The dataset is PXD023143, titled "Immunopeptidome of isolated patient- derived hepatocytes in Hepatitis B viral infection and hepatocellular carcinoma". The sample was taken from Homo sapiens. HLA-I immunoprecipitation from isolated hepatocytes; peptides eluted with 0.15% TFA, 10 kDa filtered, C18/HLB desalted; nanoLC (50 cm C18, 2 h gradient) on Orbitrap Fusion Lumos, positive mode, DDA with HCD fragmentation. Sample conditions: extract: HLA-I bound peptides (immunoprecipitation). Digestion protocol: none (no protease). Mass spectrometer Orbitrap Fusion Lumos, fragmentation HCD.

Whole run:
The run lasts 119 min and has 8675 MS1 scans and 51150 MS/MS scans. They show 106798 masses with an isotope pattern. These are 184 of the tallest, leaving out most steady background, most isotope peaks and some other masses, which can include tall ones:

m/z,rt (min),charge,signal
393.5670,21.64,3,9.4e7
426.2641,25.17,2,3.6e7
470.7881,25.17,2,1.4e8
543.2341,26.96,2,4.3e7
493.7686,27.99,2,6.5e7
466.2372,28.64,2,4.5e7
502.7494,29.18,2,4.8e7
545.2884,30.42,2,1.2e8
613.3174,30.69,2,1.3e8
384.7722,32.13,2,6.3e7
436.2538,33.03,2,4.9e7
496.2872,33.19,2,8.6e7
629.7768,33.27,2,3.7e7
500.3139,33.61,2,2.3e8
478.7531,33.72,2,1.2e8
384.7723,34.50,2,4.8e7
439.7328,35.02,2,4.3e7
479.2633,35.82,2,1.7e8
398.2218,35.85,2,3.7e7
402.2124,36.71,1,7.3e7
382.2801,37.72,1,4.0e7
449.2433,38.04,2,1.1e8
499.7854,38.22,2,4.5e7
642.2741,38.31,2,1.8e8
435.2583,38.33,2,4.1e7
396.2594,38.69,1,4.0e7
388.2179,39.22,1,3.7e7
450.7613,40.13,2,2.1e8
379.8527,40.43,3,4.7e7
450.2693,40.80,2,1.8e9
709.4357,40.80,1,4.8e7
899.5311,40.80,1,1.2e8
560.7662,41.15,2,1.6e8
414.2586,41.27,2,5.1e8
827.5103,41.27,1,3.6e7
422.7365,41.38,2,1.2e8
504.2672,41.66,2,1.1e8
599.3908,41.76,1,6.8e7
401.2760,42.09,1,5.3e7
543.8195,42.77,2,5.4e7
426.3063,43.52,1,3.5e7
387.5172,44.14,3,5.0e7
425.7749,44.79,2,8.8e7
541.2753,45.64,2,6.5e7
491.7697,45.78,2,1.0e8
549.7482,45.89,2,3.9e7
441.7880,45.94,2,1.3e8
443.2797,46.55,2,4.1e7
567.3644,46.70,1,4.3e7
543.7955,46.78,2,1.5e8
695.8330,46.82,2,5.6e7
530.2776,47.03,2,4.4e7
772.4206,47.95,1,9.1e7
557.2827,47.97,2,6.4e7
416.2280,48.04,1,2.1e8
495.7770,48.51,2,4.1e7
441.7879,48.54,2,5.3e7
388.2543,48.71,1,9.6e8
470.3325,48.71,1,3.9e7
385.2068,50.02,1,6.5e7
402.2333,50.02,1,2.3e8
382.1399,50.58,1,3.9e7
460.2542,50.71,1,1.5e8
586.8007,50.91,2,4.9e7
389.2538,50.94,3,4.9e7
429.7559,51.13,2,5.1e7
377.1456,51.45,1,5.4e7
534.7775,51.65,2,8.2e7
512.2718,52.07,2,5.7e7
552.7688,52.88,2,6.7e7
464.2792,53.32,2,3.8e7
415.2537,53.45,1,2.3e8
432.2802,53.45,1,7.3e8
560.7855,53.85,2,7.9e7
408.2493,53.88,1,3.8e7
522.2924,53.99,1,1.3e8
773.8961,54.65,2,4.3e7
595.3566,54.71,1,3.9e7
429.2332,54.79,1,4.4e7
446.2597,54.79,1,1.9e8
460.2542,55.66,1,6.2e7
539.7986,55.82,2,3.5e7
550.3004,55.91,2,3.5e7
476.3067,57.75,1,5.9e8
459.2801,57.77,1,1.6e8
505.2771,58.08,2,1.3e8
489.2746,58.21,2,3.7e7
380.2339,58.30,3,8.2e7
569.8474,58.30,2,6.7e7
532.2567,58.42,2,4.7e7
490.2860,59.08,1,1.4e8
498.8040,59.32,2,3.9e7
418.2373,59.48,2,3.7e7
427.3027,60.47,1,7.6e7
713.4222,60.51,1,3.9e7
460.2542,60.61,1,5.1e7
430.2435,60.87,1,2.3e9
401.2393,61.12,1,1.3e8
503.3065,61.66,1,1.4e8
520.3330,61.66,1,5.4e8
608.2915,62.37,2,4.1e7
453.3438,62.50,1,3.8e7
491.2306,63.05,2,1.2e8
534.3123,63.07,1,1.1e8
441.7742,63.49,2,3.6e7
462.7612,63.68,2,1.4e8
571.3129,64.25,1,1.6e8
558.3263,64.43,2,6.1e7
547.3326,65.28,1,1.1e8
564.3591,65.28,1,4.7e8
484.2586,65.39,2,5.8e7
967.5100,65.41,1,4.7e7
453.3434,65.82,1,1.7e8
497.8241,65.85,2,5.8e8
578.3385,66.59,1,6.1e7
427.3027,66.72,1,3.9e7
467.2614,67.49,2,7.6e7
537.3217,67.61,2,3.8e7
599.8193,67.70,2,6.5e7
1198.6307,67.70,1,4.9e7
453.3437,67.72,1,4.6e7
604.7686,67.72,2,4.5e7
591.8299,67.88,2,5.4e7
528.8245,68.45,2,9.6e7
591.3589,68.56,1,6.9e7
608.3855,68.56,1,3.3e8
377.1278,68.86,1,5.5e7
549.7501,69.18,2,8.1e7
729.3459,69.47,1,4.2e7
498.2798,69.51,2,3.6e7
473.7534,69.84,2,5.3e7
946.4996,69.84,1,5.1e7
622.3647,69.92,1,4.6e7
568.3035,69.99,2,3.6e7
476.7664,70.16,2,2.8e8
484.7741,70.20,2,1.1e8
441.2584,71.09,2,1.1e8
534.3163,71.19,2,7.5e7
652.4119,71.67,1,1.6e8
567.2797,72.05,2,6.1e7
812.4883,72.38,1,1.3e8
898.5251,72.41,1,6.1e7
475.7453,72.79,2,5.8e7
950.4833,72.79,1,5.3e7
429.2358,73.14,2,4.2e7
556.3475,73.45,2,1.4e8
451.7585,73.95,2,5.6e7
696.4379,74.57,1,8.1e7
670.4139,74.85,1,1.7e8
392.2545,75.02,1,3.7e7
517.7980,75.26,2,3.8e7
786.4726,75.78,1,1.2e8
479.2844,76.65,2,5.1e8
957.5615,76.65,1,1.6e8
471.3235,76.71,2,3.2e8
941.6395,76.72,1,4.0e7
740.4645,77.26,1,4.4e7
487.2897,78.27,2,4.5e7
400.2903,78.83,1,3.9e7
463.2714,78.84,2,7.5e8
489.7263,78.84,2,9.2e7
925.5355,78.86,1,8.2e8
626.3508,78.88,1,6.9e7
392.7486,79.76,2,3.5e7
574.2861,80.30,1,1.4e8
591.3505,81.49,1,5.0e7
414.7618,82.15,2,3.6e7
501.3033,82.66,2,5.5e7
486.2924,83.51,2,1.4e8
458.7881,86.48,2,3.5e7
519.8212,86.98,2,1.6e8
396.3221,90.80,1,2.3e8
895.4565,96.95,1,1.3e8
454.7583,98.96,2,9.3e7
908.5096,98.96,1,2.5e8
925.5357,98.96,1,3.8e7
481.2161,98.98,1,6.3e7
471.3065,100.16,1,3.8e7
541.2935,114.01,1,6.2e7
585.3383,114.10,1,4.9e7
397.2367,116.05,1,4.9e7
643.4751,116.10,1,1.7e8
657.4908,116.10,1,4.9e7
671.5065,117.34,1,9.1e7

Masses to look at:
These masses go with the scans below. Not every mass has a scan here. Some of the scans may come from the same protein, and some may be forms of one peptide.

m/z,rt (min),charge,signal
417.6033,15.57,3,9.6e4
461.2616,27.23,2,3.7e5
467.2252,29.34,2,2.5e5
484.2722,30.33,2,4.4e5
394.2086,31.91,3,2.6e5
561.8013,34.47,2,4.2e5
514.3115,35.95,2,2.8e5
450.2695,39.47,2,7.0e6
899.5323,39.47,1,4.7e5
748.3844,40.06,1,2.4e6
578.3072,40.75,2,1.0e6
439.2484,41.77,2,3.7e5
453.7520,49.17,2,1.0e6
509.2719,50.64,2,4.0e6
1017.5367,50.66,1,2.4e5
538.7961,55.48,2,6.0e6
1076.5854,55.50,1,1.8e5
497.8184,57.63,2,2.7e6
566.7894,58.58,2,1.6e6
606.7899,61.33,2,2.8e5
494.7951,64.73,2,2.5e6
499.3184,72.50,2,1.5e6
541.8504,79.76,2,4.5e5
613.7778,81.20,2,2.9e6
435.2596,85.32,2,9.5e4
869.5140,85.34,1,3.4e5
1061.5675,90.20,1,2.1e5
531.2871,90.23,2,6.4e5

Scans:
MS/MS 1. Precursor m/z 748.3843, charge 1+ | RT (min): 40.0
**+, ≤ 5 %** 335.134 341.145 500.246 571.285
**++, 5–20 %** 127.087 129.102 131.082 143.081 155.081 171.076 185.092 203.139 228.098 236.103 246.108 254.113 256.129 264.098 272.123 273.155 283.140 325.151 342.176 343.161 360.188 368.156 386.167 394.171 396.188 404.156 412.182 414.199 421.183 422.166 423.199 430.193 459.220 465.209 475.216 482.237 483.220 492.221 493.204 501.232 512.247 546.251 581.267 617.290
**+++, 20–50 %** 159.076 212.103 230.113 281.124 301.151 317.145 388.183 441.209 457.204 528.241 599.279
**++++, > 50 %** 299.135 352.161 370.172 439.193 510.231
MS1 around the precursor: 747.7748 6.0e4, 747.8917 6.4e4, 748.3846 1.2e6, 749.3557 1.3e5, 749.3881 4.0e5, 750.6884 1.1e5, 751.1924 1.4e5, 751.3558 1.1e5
Shortlist:
1. SAASASAAL | probable, 95%
From: Transcription factor SOX-4 (SOX4, Q06945)
Matched peaks: 131.08 a2, 143.08 int AA, 159.08 b2, 203.14 y2, 228.10 int SAS-18, 230.11 b3, 246.11 int SAS, 299.14 b4-18, 301.15 int AASA, 317.15 b4, 360.19 a5, 370.17 b5-18, 388.18 b5, 457.20 b6-18, 475.22 b6, 528.24 b7-18, 546.25 b7, 599.28 b8-18, 617.29 b8

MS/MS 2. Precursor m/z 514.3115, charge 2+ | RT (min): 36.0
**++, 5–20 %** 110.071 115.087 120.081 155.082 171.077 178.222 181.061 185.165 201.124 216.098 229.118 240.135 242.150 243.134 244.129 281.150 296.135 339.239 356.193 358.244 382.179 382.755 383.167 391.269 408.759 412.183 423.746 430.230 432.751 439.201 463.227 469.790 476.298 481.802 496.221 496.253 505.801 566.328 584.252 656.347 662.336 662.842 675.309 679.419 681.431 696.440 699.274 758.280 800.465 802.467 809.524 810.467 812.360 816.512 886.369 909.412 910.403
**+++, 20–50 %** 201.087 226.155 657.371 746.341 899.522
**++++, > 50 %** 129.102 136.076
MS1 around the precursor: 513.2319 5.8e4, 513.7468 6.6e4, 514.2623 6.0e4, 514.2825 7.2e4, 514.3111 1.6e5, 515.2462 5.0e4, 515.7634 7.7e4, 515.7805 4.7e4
Shortlist:
1. KPTKIQIEA | secure, 99%
From: Probable ATP-dependent RNA helicase DDX47 (DDX47, Q9H0S4)
Matched peaks: 201.09 y2-18, 226.16 b2, 469.79 b8^2+, 505.80 p-17^2+, 679.42 b6-17, 696.44 b6, 802.47 y7, 809.52 b7, 899.52 y8

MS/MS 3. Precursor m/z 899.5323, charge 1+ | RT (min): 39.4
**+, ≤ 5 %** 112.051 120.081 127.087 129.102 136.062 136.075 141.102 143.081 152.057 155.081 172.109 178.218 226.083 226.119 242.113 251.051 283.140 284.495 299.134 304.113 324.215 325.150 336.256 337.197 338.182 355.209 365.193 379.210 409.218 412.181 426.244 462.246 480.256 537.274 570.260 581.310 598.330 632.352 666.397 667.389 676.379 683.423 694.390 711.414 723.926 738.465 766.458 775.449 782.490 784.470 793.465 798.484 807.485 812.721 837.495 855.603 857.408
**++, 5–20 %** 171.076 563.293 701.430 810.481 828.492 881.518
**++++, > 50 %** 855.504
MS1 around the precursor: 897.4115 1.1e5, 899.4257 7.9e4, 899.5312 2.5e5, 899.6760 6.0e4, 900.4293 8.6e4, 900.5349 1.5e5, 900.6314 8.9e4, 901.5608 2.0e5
Shortlist:
1. TPRAATIVA | secure, 99%
From: cAMP-dependent protein kinase type II-alpha regulatory subunit (PRKAR2A, P13861)
Matched peaks: 355.21 b3, 409.22 b4-17, 426.24 b4, 480.26 b5-17, 598.33 b6, 683.42 y7-18, 694.39 b7-17, 701.43 y7, 711.41 b7, 782.49 a8, 798.48 y8, 810.48 b8, 881.52 p-18

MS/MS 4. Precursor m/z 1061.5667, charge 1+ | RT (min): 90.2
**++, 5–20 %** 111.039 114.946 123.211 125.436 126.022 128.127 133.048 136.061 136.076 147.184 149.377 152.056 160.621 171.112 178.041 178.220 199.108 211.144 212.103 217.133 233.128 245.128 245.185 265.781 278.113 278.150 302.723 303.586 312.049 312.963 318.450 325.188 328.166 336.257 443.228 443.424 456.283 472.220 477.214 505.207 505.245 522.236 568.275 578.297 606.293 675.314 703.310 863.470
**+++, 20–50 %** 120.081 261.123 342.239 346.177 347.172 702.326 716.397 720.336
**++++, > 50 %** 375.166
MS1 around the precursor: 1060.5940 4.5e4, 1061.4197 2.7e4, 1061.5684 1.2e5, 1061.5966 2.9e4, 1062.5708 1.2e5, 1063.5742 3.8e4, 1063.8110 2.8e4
Shortlist:
1. TPFPYNPLI | secure, 99%
From: Nuclear receptor corepressor 2 (NCOR2, Q9Y618)
Matched peaks: 120.08 Imm-F, 136.08 Imm-Y, 171.11 a2, 199.11 b2, 245.19 y2, 325.19 int NPL, 342.24 y3, 346.18 b3, 375.17 int PYN, 443.23 b4, 456.28 y4, 472.22 int PYNP, 505.25 int PFPY, 522.24 int FPYN, 578.30 a5, 606.29 b5, 702.33 b6-18, 703.31 b6-17, 716.40 y6, 720.34 b6, 863.47 y7

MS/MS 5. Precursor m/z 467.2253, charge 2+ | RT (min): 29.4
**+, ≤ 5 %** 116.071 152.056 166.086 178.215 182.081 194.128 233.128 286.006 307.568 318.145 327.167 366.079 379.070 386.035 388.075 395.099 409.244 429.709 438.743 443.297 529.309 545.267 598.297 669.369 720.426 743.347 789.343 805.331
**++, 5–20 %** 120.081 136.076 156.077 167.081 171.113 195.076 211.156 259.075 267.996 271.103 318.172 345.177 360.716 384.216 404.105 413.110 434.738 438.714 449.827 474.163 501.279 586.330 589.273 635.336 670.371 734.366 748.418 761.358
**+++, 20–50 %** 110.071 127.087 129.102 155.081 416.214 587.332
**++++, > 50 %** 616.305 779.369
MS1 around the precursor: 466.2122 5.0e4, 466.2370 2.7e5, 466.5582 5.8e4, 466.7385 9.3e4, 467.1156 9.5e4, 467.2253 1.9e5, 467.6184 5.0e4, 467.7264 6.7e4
Shortlist:
1. GPYDRPGTA | secure, 99%
From: Heterogeneous nuclear ribonucleoprotein F (HNRNPF, P52597)
Matched peaks: 127.09 a2, 136.08 Imm-Y, 155.08 b2, 318.15 b3, 327.17 y4-18, 345.18 y4, 429.71 y8-18^2+, 438.71 y8^2+, 501.28 y5, 589.27 b5, 598.30 y6-18, 616.31 y6, 743.35 b7, 761.36 y7-18, 779.37 y7

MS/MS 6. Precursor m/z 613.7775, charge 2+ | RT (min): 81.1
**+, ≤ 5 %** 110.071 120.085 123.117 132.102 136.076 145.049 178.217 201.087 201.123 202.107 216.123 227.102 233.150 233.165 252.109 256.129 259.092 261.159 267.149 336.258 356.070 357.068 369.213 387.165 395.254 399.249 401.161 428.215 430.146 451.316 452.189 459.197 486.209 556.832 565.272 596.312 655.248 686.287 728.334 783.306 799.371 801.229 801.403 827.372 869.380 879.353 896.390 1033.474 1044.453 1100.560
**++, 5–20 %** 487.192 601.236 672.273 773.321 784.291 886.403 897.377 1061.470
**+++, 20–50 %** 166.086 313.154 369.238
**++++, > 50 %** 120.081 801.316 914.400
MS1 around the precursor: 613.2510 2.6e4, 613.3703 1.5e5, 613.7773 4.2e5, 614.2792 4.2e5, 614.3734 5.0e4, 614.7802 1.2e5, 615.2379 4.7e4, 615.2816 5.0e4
Shortlist:
1. DAYHNAELFF | secure, 99%
From: Myotubularin (MTM1, Q13496)
Matched peaks: 110.07 Imm-H, 120.08 Imm-F, 136.08 Imm-Y, 166.09 y1, 201.09 int AE, 233.17 int LF-28, 252.11 int HN, 261.16 int LF, 313.15 y2, 401.16 b7^2+, 428.22 int NAEL, 452.19 int HNAE, 459.20 a4, 486.21 int AYHN, 487.19 b4, 601.24 b5, 655.25 b6-17, 672.27 b6, 773.32 a7, 783.31 b7-18, 784.29 b7-17, 801.32 b7, 886.40 a8, 896.39 b8-18, 897.38 b8-17, 914.40 b8, 1033.47 a9, 1061.47 b9

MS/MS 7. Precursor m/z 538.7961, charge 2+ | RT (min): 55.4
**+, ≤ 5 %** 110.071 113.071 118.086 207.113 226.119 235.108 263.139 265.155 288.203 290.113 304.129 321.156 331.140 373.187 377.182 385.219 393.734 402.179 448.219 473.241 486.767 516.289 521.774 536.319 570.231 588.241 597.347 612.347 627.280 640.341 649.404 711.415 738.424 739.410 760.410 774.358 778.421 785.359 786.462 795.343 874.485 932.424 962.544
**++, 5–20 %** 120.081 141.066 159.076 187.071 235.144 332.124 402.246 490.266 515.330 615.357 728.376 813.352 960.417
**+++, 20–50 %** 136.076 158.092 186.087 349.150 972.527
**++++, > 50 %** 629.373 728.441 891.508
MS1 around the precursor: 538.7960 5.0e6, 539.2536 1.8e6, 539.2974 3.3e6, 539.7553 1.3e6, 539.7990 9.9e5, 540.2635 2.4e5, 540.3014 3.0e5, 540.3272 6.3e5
Shortlist:
1. NAYVNINRI | secure, 99%
From: Kalirin (KALRN, O60229)
Matched peaks: 136.08 Imm-Y, 158.09 a2, 186.09 b2, 207.11 int AY-28, 235.11 int AY, 235.14 int YV-28, 263.14 int YV, 288.20 y2, 321.16 a3, 331.14 b3-18, 332.12 b3-17, 349.15 b3, 377.18 int YVN, 385.22 y3-17, 402.25 y3, 448.22 b4, 490.27 int YVNI, 515.33 y4, 612.35 y5-17, 629.37 y5, 711.42 y6-17, 728.44 y6, 874.49 y7-17, 891.51 y7, 962.54 y8

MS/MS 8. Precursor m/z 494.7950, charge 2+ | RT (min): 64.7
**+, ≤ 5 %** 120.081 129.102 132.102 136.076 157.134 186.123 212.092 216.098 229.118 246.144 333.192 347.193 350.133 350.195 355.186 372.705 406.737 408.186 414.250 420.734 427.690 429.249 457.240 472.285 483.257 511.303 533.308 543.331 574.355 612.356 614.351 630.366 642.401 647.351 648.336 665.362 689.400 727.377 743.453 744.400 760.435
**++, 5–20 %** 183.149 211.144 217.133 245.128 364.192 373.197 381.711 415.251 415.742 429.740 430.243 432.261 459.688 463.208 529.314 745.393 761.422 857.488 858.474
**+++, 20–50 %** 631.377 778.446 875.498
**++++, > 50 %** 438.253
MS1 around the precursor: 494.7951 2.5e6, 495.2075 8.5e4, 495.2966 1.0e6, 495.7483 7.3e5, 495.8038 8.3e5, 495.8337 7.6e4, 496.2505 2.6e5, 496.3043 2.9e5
Shortlist:
1. LPFGKVTNL | favoured, 75%
2. LPFGKVTNI | outside chance, 25%
From: Polypyrimidine tract-binding protein 1 (PTBP1, P26599) (or a close relative)
Matched peaks, assuming the first: 120.08 Imm-F, 132.10 y1, 183.15 a2, 186.12 int GK, 211.14 b2, 216.10 int TN, 217.13 int PF-28, 229.12 y2-17, 245.13 int PF, 246.14 y2, 333.19 int FGK, 347.19 y3, 420.73 b8-17^2+, 429.25 b8^2+, 429.74 y8-17^2+, 430.24 int PFGK, 432.26 int FGKV, 438.25 y8^2+, 529.31 int PFGKV, 543.33 b5, 574.36 y5, 614.35 y6-17, 631.38 y6, 642.40 b6, 760.44 y7-18, 761.42 y7-17, 778.45 y7, 857.49 b8, 858.47 y8-17, 875.50 y8

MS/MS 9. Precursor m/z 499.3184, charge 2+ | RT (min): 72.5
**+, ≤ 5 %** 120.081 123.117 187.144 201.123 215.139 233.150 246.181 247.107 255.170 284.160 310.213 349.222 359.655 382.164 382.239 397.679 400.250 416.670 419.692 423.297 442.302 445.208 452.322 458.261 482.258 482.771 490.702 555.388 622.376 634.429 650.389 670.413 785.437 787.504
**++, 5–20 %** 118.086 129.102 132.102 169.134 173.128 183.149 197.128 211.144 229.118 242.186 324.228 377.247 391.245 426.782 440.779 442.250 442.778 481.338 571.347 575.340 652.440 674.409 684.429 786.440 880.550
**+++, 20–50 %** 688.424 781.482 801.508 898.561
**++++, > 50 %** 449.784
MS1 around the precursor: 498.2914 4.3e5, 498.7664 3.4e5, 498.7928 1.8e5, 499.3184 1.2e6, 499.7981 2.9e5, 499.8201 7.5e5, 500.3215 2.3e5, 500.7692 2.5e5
Shortlist:
1. VPLLKSLEV | secure, 99%
From: cAMP-dependent protein kinase type II-alpha regulatory subunit (PRKAR2A, P13861)
Matched peaks: 118.09 y1, 169.13 a2, 173.13 int SL-28, 183.15 int PL-28, 197.13 b2, 201.12 int SL, 211.14 int PL, 229.12 y2-18, 242.19 int LK, 310.21 b3, 324.23 int PLL, 423.30 b4, 440.78 b8^2+, 442.30 int LLKS, 449.78 y8^2+, 452.32 int PLLK, 458.26 int KSLE, 575.34 y5, 652.44 int PLLKSL, 670.41 y6-18, 688.42 y6, 801.51 y7, 880.55 b8, 898.56 y8

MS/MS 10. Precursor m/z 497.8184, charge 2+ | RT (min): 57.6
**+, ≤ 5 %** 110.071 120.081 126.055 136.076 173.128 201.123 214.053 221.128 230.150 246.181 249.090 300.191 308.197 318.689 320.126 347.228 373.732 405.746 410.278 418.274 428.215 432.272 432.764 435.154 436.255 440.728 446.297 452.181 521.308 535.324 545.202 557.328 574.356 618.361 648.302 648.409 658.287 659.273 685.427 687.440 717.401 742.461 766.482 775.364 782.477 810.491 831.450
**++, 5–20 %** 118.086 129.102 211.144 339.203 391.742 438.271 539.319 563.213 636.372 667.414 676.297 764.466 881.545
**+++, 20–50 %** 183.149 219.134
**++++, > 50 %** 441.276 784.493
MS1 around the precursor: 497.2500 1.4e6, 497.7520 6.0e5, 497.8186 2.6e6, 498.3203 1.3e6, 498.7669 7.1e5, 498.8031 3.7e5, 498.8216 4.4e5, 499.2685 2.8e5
Shortlist:
1. IPPIQVTKV | secure, 99%
From: Nuclear receptor corepressor 2 (NCOR2, Q9Y618)
Matched peaks: 118.09 y1, 173.13 int VT-28, 183.15 a2, 201.12 int VT, 211.14 b2, 230.15 int TK, 246.18 y2, 308.20 b3, 339.20 int PIQ, 347.23 y3, 432.27 y8-18^2+, 432.76 y8-17^2+, 436.26 int PPIQ, 438.27 int PIQV, 441.28 y8^2+, 446.30 y4, 535.32 int PPIQV, 539.32 int PIQVT, 557.33 y5-17, 574.36 y5, 636.37 int PPIQVT, 648.41 b6, 667.41 int PIQVTK, 687.44 y6, 766.48 y7-18, 784.49 y7, 881.55 y8

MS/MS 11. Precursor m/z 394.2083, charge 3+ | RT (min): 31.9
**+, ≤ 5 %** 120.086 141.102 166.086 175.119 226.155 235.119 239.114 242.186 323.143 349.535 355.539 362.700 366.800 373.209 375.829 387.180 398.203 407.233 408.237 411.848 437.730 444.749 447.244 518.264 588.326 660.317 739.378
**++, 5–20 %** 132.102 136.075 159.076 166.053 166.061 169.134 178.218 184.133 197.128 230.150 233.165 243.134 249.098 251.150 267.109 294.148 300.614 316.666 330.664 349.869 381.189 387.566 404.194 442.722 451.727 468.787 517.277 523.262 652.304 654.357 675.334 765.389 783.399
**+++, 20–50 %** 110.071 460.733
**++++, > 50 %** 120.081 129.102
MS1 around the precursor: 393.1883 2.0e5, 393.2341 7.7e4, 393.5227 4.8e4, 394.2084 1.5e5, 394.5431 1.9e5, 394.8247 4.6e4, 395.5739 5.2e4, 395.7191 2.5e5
Shortlist:
1. FLHEKQHEL | secure, 99%
From: Kalirin (KALRN, O60229)
Matched peaks: 110.07 Imm-H, 120.08 Imm-F, 132.10 y1, 233.17 a2, 239.11 int HE-28, 243.13 y2-18, 249.10 int HE-18, 251.15 int LH, 267.11 int HE, 398.20 y3, 451.73 b7-18^2+, 460.73 b7^2+, 517.28 y8^2+, 523.26 int HEKQ, 654.36 y5, 765.39 y6-18

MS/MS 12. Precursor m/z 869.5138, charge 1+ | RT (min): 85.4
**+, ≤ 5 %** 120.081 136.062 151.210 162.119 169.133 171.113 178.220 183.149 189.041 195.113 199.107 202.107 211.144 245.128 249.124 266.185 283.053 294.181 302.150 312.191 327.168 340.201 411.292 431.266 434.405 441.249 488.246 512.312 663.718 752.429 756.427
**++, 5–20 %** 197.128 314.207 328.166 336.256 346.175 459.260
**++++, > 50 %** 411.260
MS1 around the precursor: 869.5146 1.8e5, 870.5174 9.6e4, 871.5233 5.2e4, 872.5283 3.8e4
Shortlist:
1. LPFTPPVV | secure, 99%
From: Mothers against decapentaplegic homolog 2 (SMAD2, Q15796)
Matched peaks: 120.08 Imm-F, 169.13 int PV-28, 171.11 int TP-28, 183.15 a2, 195.11 int PP, 197.13 int PV, 199.11 int TP, 211.14 b2, 245.13 int PF, 249.12 int FT, 294.18 int PPV, 314.21 y3, 328.17 int PFT-18, 346.18 int PFT, 411.26 y4, 431.27 a4, 441.25 b4-18, 459.26 b4, 512.31 y5, 752.43 b7, 756.43 y7

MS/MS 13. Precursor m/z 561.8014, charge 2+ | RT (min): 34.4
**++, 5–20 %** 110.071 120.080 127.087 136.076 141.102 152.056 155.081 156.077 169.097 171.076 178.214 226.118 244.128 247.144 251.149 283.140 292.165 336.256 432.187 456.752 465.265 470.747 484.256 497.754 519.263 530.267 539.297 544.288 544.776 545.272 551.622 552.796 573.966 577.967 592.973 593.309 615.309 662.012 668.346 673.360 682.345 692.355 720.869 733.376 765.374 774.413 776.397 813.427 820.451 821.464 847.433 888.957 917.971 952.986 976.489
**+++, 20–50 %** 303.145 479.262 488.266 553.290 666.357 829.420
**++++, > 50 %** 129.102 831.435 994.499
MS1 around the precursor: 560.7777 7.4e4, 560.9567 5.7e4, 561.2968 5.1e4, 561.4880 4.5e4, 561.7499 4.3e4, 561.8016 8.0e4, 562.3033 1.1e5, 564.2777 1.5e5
Shortlist:
1. KYGTKIEHF | secure, 99%
From: Sterol carrier protein 2 (SCP2, P22307)
Matched peaks: 110.07 Imm-H, 120.08 Imm-F, 136.08 Imm-Y, 292.17 b2, 303.15 y2, 432.19 y3, 470.75 b8-17^2+, 479.26 b8^2+, 497.75 y8^2+, 545.27 y4, 552.80 p-18^2+, 553.29 p-17^2+, 673.36 y5, 774.41 y6, 813.43 y7-18, 820.45 b7, 831.44 y7, 976.49 y8-18, 994.50 y8

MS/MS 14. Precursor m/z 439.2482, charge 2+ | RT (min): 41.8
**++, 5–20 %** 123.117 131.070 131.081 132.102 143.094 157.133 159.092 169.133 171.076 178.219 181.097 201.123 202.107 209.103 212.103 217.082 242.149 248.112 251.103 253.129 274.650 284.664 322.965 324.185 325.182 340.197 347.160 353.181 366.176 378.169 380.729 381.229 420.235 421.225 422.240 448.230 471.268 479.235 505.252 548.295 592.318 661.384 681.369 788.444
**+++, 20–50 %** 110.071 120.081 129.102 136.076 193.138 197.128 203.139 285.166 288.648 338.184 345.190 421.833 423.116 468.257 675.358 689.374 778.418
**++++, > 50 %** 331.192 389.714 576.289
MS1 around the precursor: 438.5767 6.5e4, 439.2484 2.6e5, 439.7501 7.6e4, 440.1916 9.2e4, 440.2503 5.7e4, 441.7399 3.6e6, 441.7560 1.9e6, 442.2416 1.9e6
Shortlist:
1. VPNVHGALA | secure, 99%
From: Polypyrimidine tract-binding protein 1 (PTBP1, P26599)
Matched peaks: 110.07 Imm-H, 169.13 a2, 197.13 b2, 203.14 y2, 242.15 int GAL, 338.18 b7^2+, 389.71 y8^2+, 448.23 int PNVH, 468.26 y5, 505.25 int PNVHG, 576.29 int PNVHGA, 675.36 b7, 681.37 y7, 778.42 y8, 788.44 b8

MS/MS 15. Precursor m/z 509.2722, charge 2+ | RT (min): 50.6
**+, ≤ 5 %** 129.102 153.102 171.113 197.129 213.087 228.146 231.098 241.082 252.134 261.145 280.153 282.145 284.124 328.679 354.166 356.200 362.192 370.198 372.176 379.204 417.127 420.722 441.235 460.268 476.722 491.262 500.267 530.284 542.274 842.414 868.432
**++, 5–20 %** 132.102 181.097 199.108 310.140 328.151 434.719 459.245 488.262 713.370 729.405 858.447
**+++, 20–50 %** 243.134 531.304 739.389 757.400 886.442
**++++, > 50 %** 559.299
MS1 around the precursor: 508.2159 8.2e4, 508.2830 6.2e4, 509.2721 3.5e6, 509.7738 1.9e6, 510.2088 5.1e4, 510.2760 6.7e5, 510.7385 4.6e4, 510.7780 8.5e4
Shortlist:
1. RAPYAPTEL | secure, 99%
From: Transcription factor SOX-18 (SOX18, P35713)
Matched peaks: 132.10 y1, 171.11 int PT-28, 181.10 int PT-18, 199.11 int PT, 213.09 int TE-18, 228.15 b2, 231.10 int TE, 243.13 y2-18, 261.15 y2, 280.15 b5^2+, 310.14 int PTE-18, 328.15 int PTE, 328.68 b6^2+, 362.19 y3, 370.20 b7-18^2+, 379.20 b7^2+, 434.72 b8-18^2+, 441.24 y4-18, 459.25 y4, 460.27 a4, 488.26 b4, 500.27 p-18^2+, 530.28 y5, 531.30 a5, 542.27 b5-17, 559.30 b5, 729.41 a7, 739.39 b7-18, 757.40 b7, 858.45 a8, 868.43 b8-18, 886.44 b8

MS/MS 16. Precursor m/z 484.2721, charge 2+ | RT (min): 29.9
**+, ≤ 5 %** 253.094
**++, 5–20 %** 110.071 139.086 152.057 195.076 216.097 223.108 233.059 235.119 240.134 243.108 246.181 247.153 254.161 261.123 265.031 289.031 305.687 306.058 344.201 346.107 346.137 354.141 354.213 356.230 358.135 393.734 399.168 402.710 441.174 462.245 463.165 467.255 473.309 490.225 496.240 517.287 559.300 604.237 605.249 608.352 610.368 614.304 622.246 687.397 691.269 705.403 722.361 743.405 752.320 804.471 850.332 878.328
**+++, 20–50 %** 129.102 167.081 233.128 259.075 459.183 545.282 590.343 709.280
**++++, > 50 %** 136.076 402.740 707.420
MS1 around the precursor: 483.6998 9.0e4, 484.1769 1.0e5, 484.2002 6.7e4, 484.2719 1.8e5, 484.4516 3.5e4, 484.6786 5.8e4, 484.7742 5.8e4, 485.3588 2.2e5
Shortlist:
1. YPPHVQKV | secure, 99%
From: Sentrin-specific protease 6 (SENP6, Q9GZR1)
Matched peaks: 110.07 Imm-H, 136.08 Imm-Y, 233.13 a2, 235.12 int PH, 246.18 y2, 261.12 b2, 305.69 y5^2+, 354.21 y6^2+, 356.23 y3-18, 402.74 y7^2+, 462.25 int PHVQ, 473.31 y4, 559.30 int PPHVQ, 590.34 int PHVQK, 610.37 y5, 687.40 int PPHVQK, 707.42 y6, 722.36 b6, 804.47 y7

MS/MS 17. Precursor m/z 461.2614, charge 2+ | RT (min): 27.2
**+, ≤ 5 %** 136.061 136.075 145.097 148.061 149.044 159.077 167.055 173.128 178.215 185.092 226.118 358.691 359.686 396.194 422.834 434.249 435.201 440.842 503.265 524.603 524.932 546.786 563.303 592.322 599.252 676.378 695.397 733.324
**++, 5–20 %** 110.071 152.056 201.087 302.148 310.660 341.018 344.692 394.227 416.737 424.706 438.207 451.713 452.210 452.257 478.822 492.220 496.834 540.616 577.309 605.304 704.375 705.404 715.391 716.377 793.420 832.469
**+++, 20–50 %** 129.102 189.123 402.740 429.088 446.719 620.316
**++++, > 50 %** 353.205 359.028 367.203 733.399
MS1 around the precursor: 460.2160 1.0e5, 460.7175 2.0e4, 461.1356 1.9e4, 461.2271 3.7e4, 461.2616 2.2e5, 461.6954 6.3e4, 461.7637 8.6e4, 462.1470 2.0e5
Shortlist:
1. KPAHEGLVA | secure, 99%
From: Nuclear receptor corepressor 2 (NCOR2, Q9Y618)
Matched peaks: 110.07 Imm-H, 189.12 y2, 302.15 b6-17^2+, 310.66 b6^2+, 358.69 b7-17^2+, 367.20 b7^2+, 416.74 b8^2+, 434.25 b4, 435.20 int PAHE, 452.26 p-18^2+, 492.22 int PAHEG, 592.32 a6, 605.30 int PAHEGL, 620.32 b6, 705.40 a7, 715.39 b7-18, 716.38 b7-17, 733.40 b7, 793.42 y8, 832.47 b8

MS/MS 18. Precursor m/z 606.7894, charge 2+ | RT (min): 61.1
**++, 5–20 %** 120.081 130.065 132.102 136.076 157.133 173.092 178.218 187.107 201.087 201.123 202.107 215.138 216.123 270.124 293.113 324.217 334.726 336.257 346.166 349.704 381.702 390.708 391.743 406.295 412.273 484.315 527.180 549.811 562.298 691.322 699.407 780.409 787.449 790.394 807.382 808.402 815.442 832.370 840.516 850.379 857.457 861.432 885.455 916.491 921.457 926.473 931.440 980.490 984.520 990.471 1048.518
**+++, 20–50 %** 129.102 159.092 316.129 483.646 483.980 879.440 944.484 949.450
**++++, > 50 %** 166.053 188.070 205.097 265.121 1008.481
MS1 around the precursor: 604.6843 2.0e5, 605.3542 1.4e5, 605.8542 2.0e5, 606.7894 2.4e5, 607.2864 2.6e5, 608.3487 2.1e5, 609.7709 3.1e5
Shortlist:
1. EYIRM(ox)VAEW | secure, 99%
From: E3 ubiquitin-protein ligase Itchy homolog (ITCH, Q96J02)
Matched peaks: 136.08 Imm-Y, 159.09 Imm-W, 205.10 y1, 265.12 a2, 293.11 b2, 316.13 y2-18, 346.17 b5-18^2+, 562.30 b4, 691.32 b5-18, 780.41 a6, 790.39 b6-18, 807.38 y6, 808.40 b6, 815.44 b7-64, 861.43 b7-18, 879.44 b7, 944.48 b8-64, 980.49 a8, 990.47 b8-18, 1008.48 b8

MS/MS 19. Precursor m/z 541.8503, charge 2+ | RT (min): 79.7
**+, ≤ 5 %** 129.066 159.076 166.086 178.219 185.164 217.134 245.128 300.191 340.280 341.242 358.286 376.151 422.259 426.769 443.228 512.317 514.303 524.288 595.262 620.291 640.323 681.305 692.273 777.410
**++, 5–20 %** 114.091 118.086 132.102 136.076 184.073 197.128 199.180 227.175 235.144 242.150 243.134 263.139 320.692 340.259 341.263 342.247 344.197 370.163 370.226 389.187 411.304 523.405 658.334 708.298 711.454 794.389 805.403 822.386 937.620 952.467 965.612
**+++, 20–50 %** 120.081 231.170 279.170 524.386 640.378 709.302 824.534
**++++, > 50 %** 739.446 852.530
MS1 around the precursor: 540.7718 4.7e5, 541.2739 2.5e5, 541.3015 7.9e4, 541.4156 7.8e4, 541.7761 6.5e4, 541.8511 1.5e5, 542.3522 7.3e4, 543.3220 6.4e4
Shortlist:
1. ILRENLLLV | probable, 90%
From: Dynein axonemal heavy chain 2 (DNAH2, Q9P225)
Matched peaks: 118.09 y1, 199.18 a2, 227.18 b2, 231.17 y2, 340.26 int LLL, 370.23 b6^2+, 426.77 b7^2+, 512.32 b4, 711.45 a6, 739.45 b6, 824.53 a7, 852.53 b7, 937.62 a8, 965.61 b8

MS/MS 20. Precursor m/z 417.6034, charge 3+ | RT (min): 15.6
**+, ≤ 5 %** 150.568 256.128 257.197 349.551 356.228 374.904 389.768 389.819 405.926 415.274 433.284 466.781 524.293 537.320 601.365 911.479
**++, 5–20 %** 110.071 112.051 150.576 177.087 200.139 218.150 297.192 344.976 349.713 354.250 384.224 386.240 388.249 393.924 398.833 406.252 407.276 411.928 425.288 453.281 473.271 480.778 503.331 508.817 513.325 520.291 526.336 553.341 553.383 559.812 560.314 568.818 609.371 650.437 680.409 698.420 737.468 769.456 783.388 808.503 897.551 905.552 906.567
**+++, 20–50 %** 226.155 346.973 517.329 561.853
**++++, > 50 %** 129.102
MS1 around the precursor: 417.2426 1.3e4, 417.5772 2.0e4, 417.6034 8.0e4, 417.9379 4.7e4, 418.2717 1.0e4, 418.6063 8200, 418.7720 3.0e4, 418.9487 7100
Shortlist:
1. KPKKAPKSPAKA | secure, 99%
From: Histone H1.4 (H1-4, P10412)
Matched peaks: 200.14 y2-18, 218.15 y2, 226.16 b2, 256.13 int SPA, 297.19 int KAP, 349.71 y7^2+, 354.25 b3, 374.90 y11^3+, 384.22 int APKS, 386.24 y4, 389.77 b7^2+, 411.93 p-17^3+, 425.29 int PKKA, 433.28 b8^2+, 473.27 y5, 508.82 b10-17^2+, 513.33 y10^2+, 517.33 b10^2+, 553.34 y11-17^2+, 553.38 b5, 561.85 y11^2+, 601.37 y6, 609.37 int PKSPAK, 650.44 b6, 680.41 y7-18, 698.42 y7, 769.46 y8, 897.55 y9

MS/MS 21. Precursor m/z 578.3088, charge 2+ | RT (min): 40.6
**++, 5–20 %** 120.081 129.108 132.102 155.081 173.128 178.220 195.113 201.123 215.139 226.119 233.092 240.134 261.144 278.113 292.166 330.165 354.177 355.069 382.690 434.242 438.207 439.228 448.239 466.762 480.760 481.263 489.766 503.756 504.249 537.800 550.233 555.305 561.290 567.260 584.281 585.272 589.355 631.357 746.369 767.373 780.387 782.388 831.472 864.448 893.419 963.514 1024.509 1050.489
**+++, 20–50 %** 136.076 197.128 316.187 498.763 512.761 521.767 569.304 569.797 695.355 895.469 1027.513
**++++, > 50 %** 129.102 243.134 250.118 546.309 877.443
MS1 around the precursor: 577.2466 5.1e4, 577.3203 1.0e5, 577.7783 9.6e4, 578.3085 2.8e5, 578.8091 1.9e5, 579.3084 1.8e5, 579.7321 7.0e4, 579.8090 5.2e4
Shortlist:
1. KYM(ox)QKSLEL | secure, 99%
From: Tetratricopeptide repeat protein 14 (TTC14, Q96N46)
Matched peaks: 132.10 y1, 136.08 Imm-Y, 173.13 int SL-28, 201.12 int SL, 243.13 y2-18, 261.14 y2, 292.17 b2, 330.17 int SLE, 382.69 b6-18^2+, 448.24 b7^2+, 503.76 b8-18^2+, 504.25 b8-17^2+, 512.76 b8^2+, 546.31 p-64^2+, 550.23 b4-17, 567.26 b4, 569.30 p-18^2+, 569.80 p-17^2+, 589.36 y5, 631.36 b5-64, 695.36 b5, 782.39 b6, 831.47 b7-64, 864.45 y7, 895.47 b7, 963.51 y8-64, 1024.51 b8, 1027.51 y8

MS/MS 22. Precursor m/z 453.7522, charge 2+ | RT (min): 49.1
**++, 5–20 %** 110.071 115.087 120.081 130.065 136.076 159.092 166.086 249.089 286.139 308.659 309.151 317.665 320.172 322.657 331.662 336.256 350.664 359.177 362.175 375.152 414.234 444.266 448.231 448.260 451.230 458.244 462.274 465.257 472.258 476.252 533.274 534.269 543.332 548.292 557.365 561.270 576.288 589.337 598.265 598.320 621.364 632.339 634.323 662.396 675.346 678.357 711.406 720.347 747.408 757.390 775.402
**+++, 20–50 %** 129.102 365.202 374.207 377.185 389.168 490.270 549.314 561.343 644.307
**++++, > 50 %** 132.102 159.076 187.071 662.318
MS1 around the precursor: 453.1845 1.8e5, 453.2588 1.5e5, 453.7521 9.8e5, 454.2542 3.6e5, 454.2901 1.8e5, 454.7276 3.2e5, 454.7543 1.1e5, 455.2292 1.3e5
Shortlist:
1. DAVKM(ox)TII | secure, 99%
From: Plakophilin-4 (PKP4, Q99569)
Matched peaks: 132.10 y1, 159.08 a2, 187.07 b2, 286.14 b3, 322.66 b6-18^2+, 331.66 b6^2+, 359.18 int KM(ox)T-18, 362.18 int M(ox)TI, 377.19 int KM(ox)T, 414.23 b4, 476.25 int VKM(ox)T, 490.27 int KM(ox)TI, 533.27 a5, 557.37 y5-64, 561.27 b5, 598.32 b6-64, 621.36 y5, 634.32 a6, 644.31 b6-18, 662.32 b6, 711.41 b7-64, 747.41 a7, 757.39 b7-18, 775.40 b7

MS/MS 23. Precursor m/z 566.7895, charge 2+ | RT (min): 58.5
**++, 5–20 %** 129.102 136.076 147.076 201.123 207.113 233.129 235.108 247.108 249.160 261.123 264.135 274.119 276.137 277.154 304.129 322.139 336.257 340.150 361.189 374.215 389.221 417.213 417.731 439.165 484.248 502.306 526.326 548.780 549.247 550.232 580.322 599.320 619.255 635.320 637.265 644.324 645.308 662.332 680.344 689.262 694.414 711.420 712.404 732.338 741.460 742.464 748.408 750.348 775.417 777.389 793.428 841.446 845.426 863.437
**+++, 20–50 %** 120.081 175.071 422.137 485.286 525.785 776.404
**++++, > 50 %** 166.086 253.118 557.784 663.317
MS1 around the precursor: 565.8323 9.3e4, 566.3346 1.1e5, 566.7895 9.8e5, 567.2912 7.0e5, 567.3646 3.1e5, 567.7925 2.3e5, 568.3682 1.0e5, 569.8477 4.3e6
Shortlist:
1. QYM(ox)KIISSF | secure, 99%
From: Heat shock 70 kDa protein 4 (HSPA4, P34932)
Matched peaks: 120.08 Imm-F, 136.08 Imm-Y, 147.08 int SS-28, 166.09 y1, 175.07 int SS, 201.12 int IS, 235.11 y2-18, 253.12 y2, 264.14 a2, 274.12 b2-18, 276.14 int M(ox)K, 322.14 y3-18, 340.15 y3, 389.22 int M(ox)KI, 422.14 b3-17, 439.17 b3, 484.25 b8^2+, 502.31 int M(ox)KII, 549.25 b4-18, 550.23 b4-17, 557.78 p-18^2+, 662.33 b5-18, 663.32 b5-17, 680.34 b5, 694.41 y6, 775.42 b6-18, 776.40 b6-17, 793.43 b6, 841.45 y7, 863.44 b7-17

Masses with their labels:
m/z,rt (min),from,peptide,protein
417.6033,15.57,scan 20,KPKKAPKSPAKA,H1-4
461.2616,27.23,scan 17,KPAHEGLVA,NCOR2
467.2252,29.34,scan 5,GPYDRPGTA,HNRNPF
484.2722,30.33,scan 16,YPPHVQKV,SENP6
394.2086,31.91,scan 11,FLHEKQHEL,KALRN
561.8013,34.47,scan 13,KYGTKIEHF,SCP2
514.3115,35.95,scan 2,KPTKIQIEA,DDX47
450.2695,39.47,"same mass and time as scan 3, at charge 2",TPRAATIVA,PRKAR2A
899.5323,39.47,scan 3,TPRAATIVA,PRKAR2A
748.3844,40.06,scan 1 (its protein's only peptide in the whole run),SAASASAAL,SOX4 (rests on one peptide)
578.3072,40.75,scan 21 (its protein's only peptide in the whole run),KYM(ox)QKSLEL,TTC14 (rests on one peptide)
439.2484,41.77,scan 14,VPNVHGALA,PTBP1
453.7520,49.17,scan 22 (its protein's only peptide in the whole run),DAVKM(ox)TII,PKP4 (rests on one peptide)
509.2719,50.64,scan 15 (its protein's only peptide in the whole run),RAPYAPTEL,SOX18 (rests on one peptide)
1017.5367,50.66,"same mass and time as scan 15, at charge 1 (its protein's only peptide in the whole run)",RAPYAPTEL,SOX18 (rests on one peptide)
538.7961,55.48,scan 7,NAYVNINRI,KALRN
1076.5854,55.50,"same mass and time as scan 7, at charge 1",NAYVNINRI,KALRN
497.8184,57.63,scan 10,IPPIQVTKV,NCOR2
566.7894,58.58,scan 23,QYM(ox)KIISSF,HSPA4
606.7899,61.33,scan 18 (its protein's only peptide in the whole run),EYIRM(ox)VAEW,ITCH (rests on one peptide)
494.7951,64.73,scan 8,LPFGKVTNL (I or L uncertain),PTBP1 (or a close relative)
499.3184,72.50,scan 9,VPLLKSLEV,PRKAR2A
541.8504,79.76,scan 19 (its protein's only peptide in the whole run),ILRENLLLV,DNAH2 (rests on one peptide)
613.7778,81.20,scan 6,DAYHNAELFF,MTM1
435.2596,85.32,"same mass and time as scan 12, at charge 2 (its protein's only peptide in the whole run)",LPFTPPVV,SMAD2 (rests on one peptide)
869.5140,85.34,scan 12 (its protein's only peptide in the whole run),LPFTPPVV,SMAD2 (rests on one peptide)
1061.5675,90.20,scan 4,TPFPYNPLI,NCOR2
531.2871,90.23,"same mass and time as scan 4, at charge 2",TPFPYNPLI,NCOR2

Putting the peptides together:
- Scans 3 and 9: 2 peptides of cAMP-dependent protein kinase type II-alpha regulatory subunit (PRKAR2A, P13861). These scans cover residues 215-223 and 259-267 of its 404 residues.
- Scans 4, 10 and 17: 3 peptides of Nuclear receptor corepressor 2 (NCOR2, Q9Y618). These scans cover residues 973-981, 1408-1416 and 2457-2465 of its 2514 residues.
- Scans 7 and 11: 2 peptides of Kalirin (KALRN, O60229). These scans cover residues 363-371 and 867-875 of its 2986 residues.
- Scans 8 and 14: 2 peptides of Polypyrimidine tract-binding protein 1 (PTBP1, P26599). These scans cover residues 80-88 and 327-335 of its 557 residues. 1 of the peptides could also come from a close relative.